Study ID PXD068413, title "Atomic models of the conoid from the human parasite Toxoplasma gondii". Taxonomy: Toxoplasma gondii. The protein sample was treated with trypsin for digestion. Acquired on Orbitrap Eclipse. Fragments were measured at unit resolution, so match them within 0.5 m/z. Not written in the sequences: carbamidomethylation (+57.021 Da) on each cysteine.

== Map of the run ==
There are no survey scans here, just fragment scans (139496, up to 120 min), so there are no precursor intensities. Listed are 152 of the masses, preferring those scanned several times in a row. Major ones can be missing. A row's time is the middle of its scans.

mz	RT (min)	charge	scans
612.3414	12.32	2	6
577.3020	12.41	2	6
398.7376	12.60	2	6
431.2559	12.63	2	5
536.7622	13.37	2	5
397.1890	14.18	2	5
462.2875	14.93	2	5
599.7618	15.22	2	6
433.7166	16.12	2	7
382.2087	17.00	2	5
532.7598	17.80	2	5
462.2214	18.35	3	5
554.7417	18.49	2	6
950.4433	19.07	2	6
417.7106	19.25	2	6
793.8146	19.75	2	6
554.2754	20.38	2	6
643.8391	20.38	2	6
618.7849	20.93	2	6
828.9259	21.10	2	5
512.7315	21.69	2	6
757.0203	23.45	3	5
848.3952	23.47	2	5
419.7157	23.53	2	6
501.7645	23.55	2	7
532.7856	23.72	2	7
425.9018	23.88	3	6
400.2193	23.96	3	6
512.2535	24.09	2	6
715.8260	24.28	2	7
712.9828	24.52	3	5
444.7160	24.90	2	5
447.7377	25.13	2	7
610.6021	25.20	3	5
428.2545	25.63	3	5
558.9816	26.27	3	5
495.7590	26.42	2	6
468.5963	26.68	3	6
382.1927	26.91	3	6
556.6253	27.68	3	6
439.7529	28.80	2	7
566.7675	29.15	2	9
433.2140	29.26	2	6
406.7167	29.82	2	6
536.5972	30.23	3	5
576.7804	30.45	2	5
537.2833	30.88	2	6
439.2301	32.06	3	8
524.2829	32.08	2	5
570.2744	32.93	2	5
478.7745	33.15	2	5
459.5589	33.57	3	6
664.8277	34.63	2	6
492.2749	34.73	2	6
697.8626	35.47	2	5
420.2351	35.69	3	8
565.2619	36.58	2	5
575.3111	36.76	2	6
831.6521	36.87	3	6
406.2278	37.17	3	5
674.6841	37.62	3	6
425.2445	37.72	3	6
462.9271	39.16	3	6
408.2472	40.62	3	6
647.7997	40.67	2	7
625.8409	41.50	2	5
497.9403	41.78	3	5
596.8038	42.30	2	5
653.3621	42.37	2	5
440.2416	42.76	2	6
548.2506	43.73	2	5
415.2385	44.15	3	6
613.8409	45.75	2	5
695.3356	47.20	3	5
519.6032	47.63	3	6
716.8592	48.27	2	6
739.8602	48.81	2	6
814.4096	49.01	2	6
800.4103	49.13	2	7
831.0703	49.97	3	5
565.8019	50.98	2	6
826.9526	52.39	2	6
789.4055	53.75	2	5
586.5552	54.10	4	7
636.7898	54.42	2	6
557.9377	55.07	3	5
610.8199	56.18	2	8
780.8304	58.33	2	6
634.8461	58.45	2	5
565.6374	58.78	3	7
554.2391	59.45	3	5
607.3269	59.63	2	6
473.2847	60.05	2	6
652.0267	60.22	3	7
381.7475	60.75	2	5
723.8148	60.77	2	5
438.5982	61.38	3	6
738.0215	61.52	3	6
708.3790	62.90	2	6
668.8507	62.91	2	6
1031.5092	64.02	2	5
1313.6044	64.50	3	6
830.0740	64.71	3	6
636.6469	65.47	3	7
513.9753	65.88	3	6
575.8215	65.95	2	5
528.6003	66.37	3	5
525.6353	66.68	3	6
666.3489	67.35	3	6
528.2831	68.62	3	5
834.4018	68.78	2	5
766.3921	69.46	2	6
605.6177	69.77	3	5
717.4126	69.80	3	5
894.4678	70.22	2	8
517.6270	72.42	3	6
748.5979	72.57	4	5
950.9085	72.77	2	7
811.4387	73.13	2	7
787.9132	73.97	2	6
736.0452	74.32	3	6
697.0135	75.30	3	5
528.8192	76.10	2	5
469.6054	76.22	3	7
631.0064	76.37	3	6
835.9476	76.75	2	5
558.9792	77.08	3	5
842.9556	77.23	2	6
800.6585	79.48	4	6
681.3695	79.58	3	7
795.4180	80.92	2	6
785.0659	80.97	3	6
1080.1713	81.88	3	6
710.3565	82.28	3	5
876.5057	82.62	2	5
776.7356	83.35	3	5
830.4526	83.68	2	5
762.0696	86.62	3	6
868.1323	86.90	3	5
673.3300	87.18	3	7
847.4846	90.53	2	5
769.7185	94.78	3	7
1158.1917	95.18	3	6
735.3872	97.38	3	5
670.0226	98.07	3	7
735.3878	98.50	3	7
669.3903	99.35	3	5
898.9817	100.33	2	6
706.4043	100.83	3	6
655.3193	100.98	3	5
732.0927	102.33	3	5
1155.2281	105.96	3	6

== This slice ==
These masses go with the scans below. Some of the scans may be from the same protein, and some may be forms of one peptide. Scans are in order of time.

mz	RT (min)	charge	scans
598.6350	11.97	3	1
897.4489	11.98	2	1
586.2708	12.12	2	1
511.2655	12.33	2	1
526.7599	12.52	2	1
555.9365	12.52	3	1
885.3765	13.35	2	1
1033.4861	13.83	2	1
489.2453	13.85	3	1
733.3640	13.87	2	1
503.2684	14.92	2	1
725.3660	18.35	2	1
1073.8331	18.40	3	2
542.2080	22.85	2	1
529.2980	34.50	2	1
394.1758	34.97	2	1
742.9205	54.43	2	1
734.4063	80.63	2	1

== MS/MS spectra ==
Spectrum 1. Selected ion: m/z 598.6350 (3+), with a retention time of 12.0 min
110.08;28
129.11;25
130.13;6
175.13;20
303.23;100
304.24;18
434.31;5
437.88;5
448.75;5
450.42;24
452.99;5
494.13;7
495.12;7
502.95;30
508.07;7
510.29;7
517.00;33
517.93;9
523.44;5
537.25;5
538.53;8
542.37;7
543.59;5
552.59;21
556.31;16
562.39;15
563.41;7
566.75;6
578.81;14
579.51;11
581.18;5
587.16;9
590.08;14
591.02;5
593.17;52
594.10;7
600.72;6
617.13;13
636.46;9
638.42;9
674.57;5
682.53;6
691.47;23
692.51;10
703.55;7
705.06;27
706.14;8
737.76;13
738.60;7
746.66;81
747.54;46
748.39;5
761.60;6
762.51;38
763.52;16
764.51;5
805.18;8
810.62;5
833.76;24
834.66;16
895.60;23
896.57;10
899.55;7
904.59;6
Candidate: KGSLHDSGLHAEGSDKR - 99%
Peak labels:
110.08: imm H
175.13: y1
303.23: y2
450.42: y8^2+
517.00: b10^2+
523.44: b5
552.59: b11^2+
556.31: y16^3+
562.39: y5
563.41: y5 isotope
578.81: y11^2+
617.13: b12^2+
636.46: y12^2+ or b13-H2O^2+
638.42: b6
691.47: y6
692.51: y6 isotope
705.06: y13^2+
746.66: b15^2+
761.60: y14^2+
762.51: y7
763.52: y7 isotope
805.18: y15^2+
810.62: b16^2+
833.76: y16^2+
895.60: b9
896.57: b9 isotope
899.55: y8

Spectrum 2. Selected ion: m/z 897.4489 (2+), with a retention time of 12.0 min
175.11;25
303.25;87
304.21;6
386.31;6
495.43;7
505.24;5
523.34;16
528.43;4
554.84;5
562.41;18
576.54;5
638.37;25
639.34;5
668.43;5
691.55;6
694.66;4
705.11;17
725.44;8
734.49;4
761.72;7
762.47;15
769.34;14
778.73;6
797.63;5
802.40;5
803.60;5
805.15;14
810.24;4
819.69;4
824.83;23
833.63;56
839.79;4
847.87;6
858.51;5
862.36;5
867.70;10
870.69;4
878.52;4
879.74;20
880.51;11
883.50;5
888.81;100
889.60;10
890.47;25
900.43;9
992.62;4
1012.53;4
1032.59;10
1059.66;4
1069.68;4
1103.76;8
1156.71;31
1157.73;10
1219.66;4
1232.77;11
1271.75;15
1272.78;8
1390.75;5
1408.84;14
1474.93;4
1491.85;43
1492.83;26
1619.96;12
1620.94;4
The same neutral mass as scan 1, at another charge and at about the same time. Recurring here: that scan's y2, y5, y6, y7, y13^2+, y14^2+, y15^2+ and y16^2+.
Candidate: KGSLHDSGLHAEGSDKR - 99%
Peak labels:
175.11: y1
303.25: y2
386.31: b4
495.43: a5
523.34: b5
562.41: y5
638.37: b6
639.34: b6 isotope
691.55: y6
705.11: y13^2+
725.44: b7
761.72: y14^2+
762.47: y7
805.15: y15^2+
833.63: y16^2+
878.52: b9-NH3
888.81: parent-H2O^2+
1012.53: y9
1032.59: b10
1069.68: y10
1103.76: b11
1156.71: y11
1157.73: y11 isotope
1232.77: b12
1271.75: y12
1390.75: y13-H2O
1408.84: y13
1474.93: b15-NH3
1491.85: b15
1492.83: b15 isotope
1619.96: b16
1620.94: b16 isotope

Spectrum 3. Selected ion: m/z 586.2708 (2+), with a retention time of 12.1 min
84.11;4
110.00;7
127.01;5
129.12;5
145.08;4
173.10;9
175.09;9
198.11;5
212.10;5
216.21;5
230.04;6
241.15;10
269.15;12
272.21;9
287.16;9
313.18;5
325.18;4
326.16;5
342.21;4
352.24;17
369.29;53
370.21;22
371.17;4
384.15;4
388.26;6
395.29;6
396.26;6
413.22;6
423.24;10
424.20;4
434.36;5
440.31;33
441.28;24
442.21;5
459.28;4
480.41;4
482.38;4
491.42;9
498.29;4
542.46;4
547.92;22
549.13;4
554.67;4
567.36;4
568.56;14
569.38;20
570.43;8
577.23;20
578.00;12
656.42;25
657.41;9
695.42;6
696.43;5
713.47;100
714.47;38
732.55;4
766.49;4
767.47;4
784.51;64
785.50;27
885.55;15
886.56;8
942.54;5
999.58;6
Candidate: GDGGTAGSEAPPR - 99%
Peak labels:
145.08: a2
173.10: b2
175.09: y1
212.10: b3-H2O
230.04: b3
269.15: b4-H2O
272.21: y2
287.16: b4
352.24: y3-NH3
369.29: y3
388.26: b5
423.24: y4-NH3
424.20: y4-NH3 isotope
440.31: y4
459.28: b6
491.42: y11-H2O^2+
498.29: b7-H2O
569.38: y5
570.43: y5 isotope
577.23: parent-H2O^2+
656.42: y6
657.41: y6 isotope
695.42: y7-H2O
713.47: y7
714.47: y7 isotope
766.49: y8-H2O
784.51: y8
785.50: y8 isotope
885.55: y9
886.56: y9 isotope
942.54: y10
999.58: y11

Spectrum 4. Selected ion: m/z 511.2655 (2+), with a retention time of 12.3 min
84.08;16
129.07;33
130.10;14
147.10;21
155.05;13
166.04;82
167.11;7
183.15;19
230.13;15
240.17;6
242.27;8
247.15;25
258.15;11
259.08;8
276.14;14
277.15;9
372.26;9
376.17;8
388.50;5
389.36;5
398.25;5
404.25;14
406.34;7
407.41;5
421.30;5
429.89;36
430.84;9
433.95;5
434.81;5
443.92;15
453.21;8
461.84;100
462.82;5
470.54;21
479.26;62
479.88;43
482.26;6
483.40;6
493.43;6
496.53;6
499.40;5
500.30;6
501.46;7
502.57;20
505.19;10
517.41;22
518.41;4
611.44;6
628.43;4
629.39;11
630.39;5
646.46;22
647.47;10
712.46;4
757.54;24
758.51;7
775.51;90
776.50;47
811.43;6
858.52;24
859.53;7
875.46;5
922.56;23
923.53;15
Candidate: VM[Oxidation]EELKEK - 99%
Peak labels:
129.07: y1-H2O
147.10: y1
230.13: b2-NH3
247.15: b2
258.15: y2-H2O
276.14: y2
376.17: b3
388.50: y6^2+
404.25: y3
461.84: y7^2+
499.40: y4-H2O
500.30: y4-NH3
502.57: parent-H2O^2+
505.19: b4
517.41: y4
518.41: y4 isotope
628.43: y5-H2O
629.39: y5-NH3
630.39: y5-NH3 isotope
646.46: y5
647.47: y5 isotope
757.54: y6-H2O
775.51: y6
776.50: y6 isotope
858.52: b7-NH3
859.53: b7-NH3 isotope
875.46: b7
922.56: y7
923.53: y7 isotope

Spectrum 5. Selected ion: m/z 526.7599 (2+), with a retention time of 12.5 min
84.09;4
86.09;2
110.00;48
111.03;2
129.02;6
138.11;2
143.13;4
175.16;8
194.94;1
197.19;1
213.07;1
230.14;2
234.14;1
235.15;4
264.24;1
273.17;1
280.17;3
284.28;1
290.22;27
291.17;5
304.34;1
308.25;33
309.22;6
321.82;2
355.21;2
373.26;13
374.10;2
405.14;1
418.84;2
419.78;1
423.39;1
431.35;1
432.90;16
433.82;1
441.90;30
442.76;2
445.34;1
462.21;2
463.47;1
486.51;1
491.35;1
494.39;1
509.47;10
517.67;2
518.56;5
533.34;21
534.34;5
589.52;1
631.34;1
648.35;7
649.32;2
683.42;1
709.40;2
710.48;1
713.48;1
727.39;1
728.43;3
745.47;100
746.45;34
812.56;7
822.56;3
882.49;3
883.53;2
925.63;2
Candidate: GIHPDAASER - 99%
Peak labels:
110.00: imm H
143.13: a2
175.16: y1
280.17: a3
290.22: b3-H2O
308.25: b3
373.26: y3-H2O or y7^2+
432.90: y8-H2O^2+
441.90: y8^2+
533.34: y5
534.34: y5 isotope
648.35: y6
649.32: y6 isotope
728.43: y7-NH3
745.47: y7
746.45: y7 isotope
882.49: y8
883.53: y8 isotope

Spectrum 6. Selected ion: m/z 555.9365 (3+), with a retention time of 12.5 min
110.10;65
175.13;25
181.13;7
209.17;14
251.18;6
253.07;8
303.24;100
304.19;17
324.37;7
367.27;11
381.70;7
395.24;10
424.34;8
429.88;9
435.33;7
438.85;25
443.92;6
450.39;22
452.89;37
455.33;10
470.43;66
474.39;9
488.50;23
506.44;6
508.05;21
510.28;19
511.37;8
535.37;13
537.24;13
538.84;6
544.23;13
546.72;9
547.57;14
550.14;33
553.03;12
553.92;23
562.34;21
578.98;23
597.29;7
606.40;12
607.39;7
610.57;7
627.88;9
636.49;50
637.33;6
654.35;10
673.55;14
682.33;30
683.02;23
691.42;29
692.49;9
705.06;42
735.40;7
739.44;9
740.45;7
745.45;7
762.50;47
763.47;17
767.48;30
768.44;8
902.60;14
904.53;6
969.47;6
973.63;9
Relative to scan 1, this peptide measures about 128.10 Da lighter. The peaks in common include that scan's y1, y2, y5, y6, y7, y8^2+, y11^2+ and y13^2+. Shifted by that mass, divided by the ion's charge: that scan's b5 to 395.24 (b4 here), b6 to 510.28 (b5 here), b9 to 767.48 (b8 here), b10^2+ to 452.89 (b9^2+ here), b11^2+ to 488.50 (b10^2+ here).
Candidate: GSLHDSGLHAEGSDKR - 99%
Peak labels:
110.10: imm H
175.13: y1
303.24: y2
367.27: a4
381.70: y7^2+
395.24: b4
443.92: b9-H2O^2+
450.39: y8^2+
452.89: b9^2+
470.43: y13^3+
488.50: b10^2+
508.05: y14^3+
510.28: b5
511.37: b5 isotope
535.37: y10^2+
537.24: y15^3+
550.14: parent-H2O^3+
553.03: b11^2+
562.34: y5
578.98: y11^2+
597.29: b6
636.49: y12^2+
654.35: b7
673.55: b14-H2O^2+
682.33: b14^2+
691.42: y6
692.49: y6 isotope
705.06: y13^2+
745.45: y7-NH3
762.50: y7
763.47: y7 isotope
767.48: b8
768.44: b8 isotope
904.53: b9

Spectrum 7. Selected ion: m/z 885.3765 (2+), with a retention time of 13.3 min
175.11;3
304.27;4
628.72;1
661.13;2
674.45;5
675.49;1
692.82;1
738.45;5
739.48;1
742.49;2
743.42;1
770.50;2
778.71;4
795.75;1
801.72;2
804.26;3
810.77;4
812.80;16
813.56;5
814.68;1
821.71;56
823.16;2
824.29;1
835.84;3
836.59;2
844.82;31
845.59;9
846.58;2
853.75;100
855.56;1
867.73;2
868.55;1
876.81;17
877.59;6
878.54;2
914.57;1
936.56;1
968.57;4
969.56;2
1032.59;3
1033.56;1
Candidate: QQELRDM[Oxidation]DSAM[Oxidation]EER - 99%
Peak labels:
175.11: y1
304.27: y2
738.45: y6
739.48: y6 isotope
742.49: a6
770.50: b6
812.80: y13-H2O^2+
821.71: y13^2+
876.81: parent-H2O^2+
1032.59: b8
1033.56: b8 isotope

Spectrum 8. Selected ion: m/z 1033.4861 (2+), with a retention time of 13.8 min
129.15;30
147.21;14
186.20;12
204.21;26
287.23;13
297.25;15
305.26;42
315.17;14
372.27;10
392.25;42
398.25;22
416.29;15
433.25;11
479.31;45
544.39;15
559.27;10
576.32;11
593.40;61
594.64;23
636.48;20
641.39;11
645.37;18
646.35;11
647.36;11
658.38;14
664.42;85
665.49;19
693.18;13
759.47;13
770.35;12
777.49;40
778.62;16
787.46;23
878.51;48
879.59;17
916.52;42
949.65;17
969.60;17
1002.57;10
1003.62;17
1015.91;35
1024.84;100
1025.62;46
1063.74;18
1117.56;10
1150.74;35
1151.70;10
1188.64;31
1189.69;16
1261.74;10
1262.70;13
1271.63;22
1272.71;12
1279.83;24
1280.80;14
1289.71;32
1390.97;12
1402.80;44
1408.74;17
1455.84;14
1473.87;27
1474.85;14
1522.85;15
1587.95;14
Candidate: KGETQNEESNATLANSSTGK - 99%
Peak labels:
129.15: y1-H2O
147.21: y1
186.20: b2
204.21: y2
287.23: a3 or y3-H2O
297.25: b3-H2O
305.26: y3
315.17: b3
392.25: y4
398.25: b4-H2O
416.29: b4
479.31: y5
544.39: b5
576.32: y6-NH3
593.40: y6
641.39: b6-NH3
645.37: b12^2+
658.38: b6
664.42: y7
665.49: y7 isotope
759.47: a7 or y8-H2O
770.35: b7-NH3
777.49: y8
778.62: y8 isotope
787.46: b7
878.51: y9
879.59: y9 isotope
916.52: b8
949.65: y10
969.60: y19^2+
1003.62: b9
1024.84: parent-H2O^2+
1063.74: y11
1117.56: b10
1150.74: y12
1151.70: y12 isotope
1188.64: b11
1189.69: b11 isotope
1261.74: y13-H2O
1262.70: y13-NH3
1271.63: b12-H2O
1272.71: b12-H2O isotope
1279.83: y13
1280.80: y13 isotope
1289.71: b12
1402.80: b13
1408.74: y14
1455.84: b14-H2O
1473.87: b14
1474.85: b14 isotope
1522.85: y15
1587.95: b15

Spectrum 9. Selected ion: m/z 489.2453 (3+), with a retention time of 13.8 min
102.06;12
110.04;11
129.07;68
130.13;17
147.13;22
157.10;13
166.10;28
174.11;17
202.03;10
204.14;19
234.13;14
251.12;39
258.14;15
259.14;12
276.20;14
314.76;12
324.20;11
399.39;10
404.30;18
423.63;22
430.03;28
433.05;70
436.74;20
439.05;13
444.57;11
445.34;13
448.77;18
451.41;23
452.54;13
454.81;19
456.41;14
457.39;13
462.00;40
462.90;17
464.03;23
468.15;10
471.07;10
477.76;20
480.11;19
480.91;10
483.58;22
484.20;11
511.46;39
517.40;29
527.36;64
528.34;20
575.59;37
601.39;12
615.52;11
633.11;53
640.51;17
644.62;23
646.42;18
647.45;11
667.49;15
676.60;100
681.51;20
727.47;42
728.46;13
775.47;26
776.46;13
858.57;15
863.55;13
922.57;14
Against scan 4, the neutral mass is about 444.20 Da heavier. The peaks in common include that scan's y1, y2, y3, y4, y5, y6, y7 and y7^2+.
Candidate: NSDKVM[Oxidation]EELKEK - 99%
Peak labels:
129.07: y1-H2O
147.13: y1
174.11: a2
202.03: b2
258.14: y2-H2O
276.20: y2
404.30: y3
445.34: b4
462.00: y7^2+
483.58: parent-H2O^3+
511.46: y8^2+
517.40: y4
527.36: b5-NH3
528.34: b5-NH3 isotope
575.59: y9^2+
633.11: y10^2+
646.42: y5
676.60: y11^2+
775.47: y6
776.46: y6 isotope
922.57: y7

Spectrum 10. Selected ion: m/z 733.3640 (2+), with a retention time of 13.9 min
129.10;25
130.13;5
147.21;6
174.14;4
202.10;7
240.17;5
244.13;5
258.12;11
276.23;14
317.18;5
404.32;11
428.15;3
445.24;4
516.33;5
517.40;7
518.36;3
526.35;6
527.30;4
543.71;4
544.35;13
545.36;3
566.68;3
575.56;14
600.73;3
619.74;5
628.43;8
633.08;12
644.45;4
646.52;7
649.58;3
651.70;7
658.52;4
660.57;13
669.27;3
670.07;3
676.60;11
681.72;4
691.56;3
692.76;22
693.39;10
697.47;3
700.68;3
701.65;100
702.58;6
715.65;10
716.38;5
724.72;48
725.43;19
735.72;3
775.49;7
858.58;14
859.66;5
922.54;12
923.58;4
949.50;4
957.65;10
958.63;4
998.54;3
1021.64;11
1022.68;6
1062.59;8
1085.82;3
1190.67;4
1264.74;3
Same neutral mass as scan 9, in a different charge state and at about the same time. The peaks in common include scan 9's y3, y4, y5, y6, y7, y9^2+, y10^2+ and y11^2+.
Candidate: NSDKVM[Oxidation]EELKEK - 99%
Peak labels:
129.10: y1-H2O
147.21: y1
174.14: a2
202.10: b2
258.12: y2-H2O
276.23: y2
317.18: b3
404.32: y3
428.15: b4-NH3
445.24: b4
516.33: a5
517.40: y4
518.36: y4 isotope
526.35: b5-H2O
544.35: b5
545.36: b5 isotope
575.56: y9^2+
628.43: y5-H2O
633.08: y10^2+
646.52: y5
660.57: b11^2+
676.60: y11^2+
724.72: parent-H2O^2+
775.49: y6
922.54: y7
923.58: y7 isotope
949.50: b8
1021.64: y8
1022.68: y8 isotope
1062.59: b9
1190.67: b10
1264.74: y10

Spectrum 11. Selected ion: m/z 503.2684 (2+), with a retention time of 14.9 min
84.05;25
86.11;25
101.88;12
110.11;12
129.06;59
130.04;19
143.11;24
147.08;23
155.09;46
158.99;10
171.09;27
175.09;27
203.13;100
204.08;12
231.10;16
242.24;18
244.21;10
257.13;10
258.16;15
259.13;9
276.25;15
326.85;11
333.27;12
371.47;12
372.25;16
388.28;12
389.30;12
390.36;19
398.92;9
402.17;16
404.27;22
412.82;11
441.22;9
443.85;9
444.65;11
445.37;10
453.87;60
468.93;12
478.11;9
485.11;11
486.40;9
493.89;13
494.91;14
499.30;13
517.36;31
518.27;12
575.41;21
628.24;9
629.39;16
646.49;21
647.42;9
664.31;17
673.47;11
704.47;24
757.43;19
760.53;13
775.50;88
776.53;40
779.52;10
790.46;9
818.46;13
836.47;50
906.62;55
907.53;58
Relative to scan 4, this peptide measures about 15.99 Da lighter. Shared peaks include scan 4's y1, y2, y3, y4, y5, y6 and y6^2+. Moved by the same mass, divided by the ion's charge: scan 4's b2 to 231.10, y7 to 906.62, y7^2+ to 453.87.
Candidate: VMEELKEK - 99%
Peak labels:
86.11: imm L/I
129.06: y1-H2O
147.08: y1
203.13: a2
231.10: b2
258.16: y2-H2O
276.25: y2
388.28: y6^2+
404.27: y3
453.87: y7^2+
517.36: y4
518.27: y4 isotope
629.39: y5-NH3
646.49: y5
647.42: y5 isotope
757.43: y6-H2O
775.50: y6
776.53: y6 isotope
906.62: y7

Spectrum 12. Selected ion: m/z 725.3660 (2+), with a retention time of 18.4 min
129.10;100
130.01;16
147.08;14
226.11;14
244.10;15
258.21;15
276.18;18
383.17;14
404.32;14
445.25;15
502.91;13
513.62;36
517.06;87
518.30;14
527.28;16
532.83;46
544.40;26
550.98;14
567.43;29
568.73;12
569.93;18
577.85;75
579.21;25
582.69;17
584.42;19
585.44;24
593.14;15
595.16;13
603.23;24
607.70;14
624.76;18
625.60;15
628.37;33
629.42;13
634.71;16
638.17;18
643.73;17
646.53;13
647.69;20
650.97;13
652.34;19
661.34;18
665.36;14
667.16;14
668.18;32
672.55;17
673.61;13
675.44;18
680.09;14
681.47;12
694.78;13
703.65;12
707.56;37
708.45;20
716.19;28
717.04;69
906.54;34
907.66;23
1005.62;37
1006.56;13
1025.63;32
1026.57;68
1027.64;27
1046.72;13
Compared with scan 10, this peptide measures about 16.00 Da lighter. The peaks in common include that scan's b4, b5, y1, y2, y3 and y5. Moved by the same mass, divided by the ion's charge: scan 10's b9 to 1046.72, y7 to 906.54, y8 to 1005.62, y9^2+ to 567.43.
Candidate: NSDKVMEELKEK - 99%
Peak labels:
129.10: y1-H2O
147.08: y1
258.21: y2-H2O
276.18: y2
404.32: y3
445.25: b4
527.28: b5-NH3
544.40: b5
567.43: y9^2+
646.53: y5
675.44: b6
906.54: y7
907.66: y7 isotope
1005.62: y8
1006.56: y8 isotope
1046.72: b9

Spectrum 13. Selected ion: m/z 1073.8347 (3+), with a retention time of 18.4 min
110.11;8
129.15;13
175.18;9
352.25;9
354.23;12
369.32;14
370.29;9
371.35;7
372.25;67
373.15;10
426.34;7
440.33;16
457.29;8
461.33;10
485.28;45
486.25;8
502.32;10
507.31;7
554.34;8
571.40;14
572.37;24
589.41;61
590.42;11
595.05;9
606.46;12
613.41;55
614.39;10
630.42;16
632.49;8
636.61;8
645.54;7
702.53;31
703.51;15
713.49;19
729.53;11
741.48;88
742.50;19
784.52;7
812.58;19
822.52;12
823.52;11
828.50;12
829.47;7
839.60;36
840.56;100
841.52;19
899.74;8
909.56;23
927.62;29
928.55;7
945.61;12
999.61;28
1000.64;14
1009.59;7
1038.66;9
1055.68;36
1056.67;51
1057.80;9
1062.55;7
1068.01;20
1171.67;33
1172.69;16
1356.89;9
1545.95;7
Candidate: KGETQNEESNATLANSSTGKGDGGTAGSEAPPR selected as M+1 - 85%; or anything else - 15%
Peak labels:
175.18: y1
352.25: y3-NH3
369.32: y3
440.33: y4
502.32: b9^2+
595.05: b11^2+
606.46: y20^3+
630.42: a6
645.54: b12^2+
713.49: y7
729.53: y16^2+
784.52: y8
812.58: b25^3+
999.61: y11
1000.64: y11 isotope
1171.67: y13
1172.69: y13 isotope
1356.89: y15
1545.95: y32^2+

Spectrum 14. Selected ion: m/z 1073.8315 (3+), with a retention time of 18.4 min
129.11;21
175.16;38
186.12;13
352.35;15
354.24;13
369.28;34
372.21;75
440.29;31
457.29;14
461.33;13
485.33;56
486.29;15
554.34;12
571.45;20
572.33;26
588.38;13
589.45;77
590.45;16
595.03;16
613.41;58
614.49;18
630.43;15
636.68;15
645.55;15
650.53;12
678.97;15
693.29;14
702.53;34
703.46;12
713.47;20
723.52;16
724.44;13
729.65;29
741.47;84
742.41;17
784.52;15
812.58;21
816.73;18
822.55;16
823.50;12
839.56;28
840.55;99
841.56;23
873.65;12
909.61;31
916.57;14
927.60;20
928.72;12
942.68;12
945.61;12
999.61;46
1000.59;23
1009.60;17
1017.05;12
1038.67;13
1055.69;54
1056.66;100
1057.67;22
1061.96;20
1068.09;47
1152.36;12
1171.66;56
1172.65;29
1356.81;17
Candidate: KGETQNEESNATLANSSTGKGDGGTAGSEAPPR selected as M+1 - 85%; or KGETQNEESNATLAN[Deamidated]SSTGKGDGGTAGSEAPPR - 5%
Deamidation and a 13C precursor both add about 1 Da.
Peak labels (best match):
175.16: y1
186.12: b2
369.28: y3
440.29: y4
595.03: b11^2+
645.55: b12^2+
650.53: y14^2+
678.97: y15^2+
713.47: y7
729.65: y16^2+
784.52: y8
812.58: b25^3+
816.73: y18^2+
873.65: y19^2+
916.57: b8
999.61: y11
1000.59: y11 isotope
1152.36: y25^2+
1171.66: y13
1172.65: y13 isotope
1356.81: y15

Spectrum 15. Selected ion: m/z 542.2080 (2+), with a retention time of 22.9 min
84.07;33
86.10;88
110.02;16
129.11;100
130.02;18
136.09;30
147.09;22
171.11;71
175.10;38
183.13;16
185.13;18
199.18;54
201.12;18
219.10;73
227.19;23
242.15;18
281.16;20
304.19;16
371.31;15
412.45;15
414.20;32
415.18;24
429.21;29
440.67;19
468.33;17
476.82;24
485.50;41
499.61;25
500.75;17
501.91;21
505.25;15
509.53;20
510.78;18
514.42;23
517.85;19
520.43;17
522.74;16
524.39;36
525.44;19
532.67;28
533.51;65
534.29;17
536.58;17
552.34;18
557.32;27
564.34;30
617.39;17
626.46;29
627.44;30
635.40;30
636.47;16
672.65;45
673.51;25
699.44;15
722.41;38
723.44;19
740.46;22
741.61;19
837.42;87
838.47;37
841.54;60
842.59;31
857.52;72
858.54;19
Candidate: DMDSAMEER - 99%
Peak labels:
175.10: y1
219.10: a2
304.19: y2
533.51: parent-H2O^2+
564.34: y4
617.39: y5-H2O
635.40: y5
636.47: y5 isotope
722.41: y6
723.44: y6 isotope
837.42: y7
838.47: y7 isotope

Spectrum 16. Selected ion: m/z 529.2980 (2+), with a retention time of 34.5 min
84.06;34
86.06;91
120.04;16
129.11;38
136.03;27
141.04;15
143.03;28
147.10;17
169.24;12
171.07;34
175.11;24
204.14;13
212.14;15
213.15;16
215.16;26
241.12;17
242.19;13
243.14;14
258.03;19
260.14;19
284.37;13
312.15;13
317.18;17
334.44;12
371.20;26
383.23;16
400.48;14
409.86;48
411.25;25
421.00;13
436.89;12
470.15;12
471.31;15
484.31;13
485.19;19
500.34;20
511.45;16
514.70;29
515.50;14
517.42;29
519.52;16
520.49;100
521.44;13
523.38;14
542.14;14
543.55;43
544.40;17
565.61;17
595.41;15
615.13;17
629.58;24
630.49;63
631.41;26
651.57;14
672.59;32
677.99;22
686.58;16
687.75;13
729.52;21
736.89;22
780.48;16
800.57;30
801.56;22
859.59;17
Candidate: QEAVIQELK - 99%
Peak labels:
86.06: imm L/I
129.11: y1-H2O
147.10: y1
241.12: b2-NH3
258.03: b2
260.14: y2
312.15: b3-NH3
411.25: b4-NH3
517.42: y4
520.49: parent-H2O^2+
523.38: b5-H2O
630.49: y5
631.41: y5 isotope
729.52: y6
780.48: b7-H2O
800.57: y7

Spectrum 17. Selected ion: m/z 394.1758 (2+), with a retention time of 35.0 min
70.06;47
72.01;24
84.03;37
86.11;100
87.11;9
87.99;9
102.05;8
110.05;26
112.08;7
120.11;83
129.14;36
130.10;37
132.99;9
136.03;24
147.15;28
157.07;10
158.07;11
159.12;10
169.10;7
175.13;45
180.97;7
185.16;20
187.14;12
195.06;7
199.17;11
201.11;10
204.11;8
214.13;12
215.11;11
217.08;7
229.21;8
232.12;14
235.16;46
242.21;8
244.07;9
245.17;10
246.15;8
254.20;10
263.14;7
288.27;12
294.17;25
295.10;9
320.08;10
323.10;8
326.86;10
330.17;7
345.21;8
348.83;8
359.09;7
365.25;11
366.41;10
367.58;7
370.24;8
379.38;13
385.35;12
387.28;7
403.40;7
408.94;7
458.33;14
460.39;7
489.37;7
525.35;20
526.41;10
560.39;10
Candidate: no reliable match

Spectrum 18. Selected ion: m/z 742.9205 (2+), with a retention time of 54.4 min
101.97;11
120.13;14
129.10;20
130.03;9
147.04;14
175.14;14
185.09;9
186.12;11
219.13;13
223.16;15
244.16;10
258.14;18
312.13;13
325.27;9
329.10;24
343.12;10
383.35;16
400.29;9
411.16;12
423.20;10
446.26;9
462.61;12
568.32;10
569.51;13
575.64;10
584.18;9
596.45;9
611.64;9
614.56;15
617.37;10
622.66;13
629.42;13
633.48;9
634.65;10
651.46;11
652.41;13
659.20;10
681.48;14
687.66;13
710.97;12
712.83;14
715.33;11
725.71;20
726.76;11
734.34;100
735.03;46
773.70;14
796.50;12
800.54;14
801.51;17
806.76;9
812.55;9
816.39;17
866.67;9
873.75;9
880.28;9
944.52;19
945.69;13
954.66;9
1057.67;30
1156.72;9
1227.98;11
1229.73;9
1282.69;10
Against scan 16, this peptide measures about 427.24 Da heavier. The peaks in common include that scan's b2 and y1. Shifted by that mass: that scan's y4 to 944.52 (y8 here), y5 to 1057.67 (y9 here), y6 to 1156.72 (y10 here).
Candidate: QEAVIQELKEVAK - 99%
Peak labels:
129.10: y1-H2O
147.04: y1
258.14: b2
312.13: b3-NH3
329.10: b3
411.16: b4-NH3
446.26: y4
614.56: y11^2+
734.34: parent-H2O^2+
816.39: y7
944.52: y8
945.69: y8 isotope
1057.67: y9
1156.72: y10

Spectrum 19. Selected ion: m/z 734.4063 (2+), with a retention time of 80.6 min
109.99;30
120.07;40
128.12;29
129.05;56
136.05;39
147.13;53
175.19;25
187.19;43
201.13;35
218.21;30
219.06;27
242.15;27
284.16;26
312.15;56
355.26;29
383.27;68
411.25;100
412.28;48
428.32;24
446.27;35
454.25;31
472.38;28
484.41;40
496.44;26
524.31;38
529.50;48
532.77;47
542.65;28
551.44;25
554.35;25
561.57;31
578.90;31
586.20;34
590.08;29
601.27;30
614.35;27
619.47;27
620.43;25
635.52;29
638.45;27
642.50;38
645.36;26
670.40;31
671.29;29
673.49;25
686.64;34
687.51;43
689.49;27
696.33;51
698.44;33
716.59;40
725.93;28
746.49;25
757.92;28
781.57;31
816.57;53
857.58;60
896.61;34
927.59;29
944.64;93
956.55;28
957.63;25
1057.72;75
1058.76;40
Compared with scan 18, this peptide measures about 17.03 Da lighter. Shared peaks include that scan's y1, y4, y7, y8, y9 and y11^2+. Shifted by that mass: scan 18's b3 to 312.15.
Candidate: [Gln->pyro-Glu]-QEAVIQELKEVAK - 99%
Peak labels:
147.13: y1
218.21: y2
284.16: a3
312.15: b3
383.27: a4
411.25: b4
428.32: y4-H2O
446.27: y4
524.31: b5
529.50: y9^2+
578.90: y10^2+
614.35: y11^2+
687.51: y6
781.57: b7
816.57: y7
927.59: y8-NH3
944.64: y8
1057.72: y9
1058.76: y9 isotope

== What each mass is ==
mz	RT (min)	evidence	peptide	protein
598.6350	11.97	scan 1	KGSLHDSGLHAEGSDKR	Transmembrane protein (A0A7J6KDE7)
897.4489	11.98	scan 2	KGSLHDSGLHAEGSDKR	Transmembrane protein (A0A7J6KDE7)
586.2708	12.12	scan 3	GDGGTAGSEAPPR	Transmembrane protein (A0A7J6KDE7)
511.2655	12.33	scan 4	VM[Oxidation]EELKEK	MIC10
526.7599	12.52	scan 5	GIHPDAASER	Transmembrane protein (A0A7J6KDE7)
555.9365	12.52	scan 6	GSLHDSGLHAEGSDKR	Transmembrane protein (A0A7J6KDE7)
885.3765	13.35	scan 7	QQELRDM[Oxidation]DSAM[Oxidation]EER	MIC10
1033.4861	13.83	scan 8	KGETQNEESNATLANSSTGK	Transmembrane protein (A0A7J6KDE7)
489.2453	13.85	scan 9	NSDKVM[Oxidation]EELKEK	MIC10
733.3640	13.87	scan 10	NSDKVM[Oxidation]EELKEK	MIC10
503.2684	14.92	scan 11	VMEELKEK	MIC10
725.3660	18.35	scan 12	NSDKVMEELKEK	MIC10
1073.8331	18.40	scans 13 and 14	KGETQNEESNATLANSSTGKGDGGTAGSEAPPR selected as M+1	Transmembrane protein (A0A7J6KDE7)
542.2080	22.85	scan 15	DMDSAMEER	MIC10
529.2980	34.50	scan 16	QEAVIQELK	MIC10
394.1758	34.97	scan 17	unknown	-
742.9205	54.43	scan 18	QEAVIQELKEVAK	MIC10
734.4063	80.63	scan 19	[Gln->pyro-Glu]-QEAVIQELKEVAK	MIC10

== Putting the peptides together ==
- Scans 1, 2, 3, 5, 6, 8, 13 and 14: 6 peptides of Transmembrane protein (TGRH88_015150, A0A7J6KDE7). These scans cover residues 205-247 and 255-271 of its 312 residues.
- Scans 4, 7, 9, 10, 11, 12, 15, 16, 18 and 19: 6 peptides of Microneme protein MIC10 (MIC10, A0A125YLT9). These scans cover residues 110-122, 148-161 and 179-190 of its 198 residues.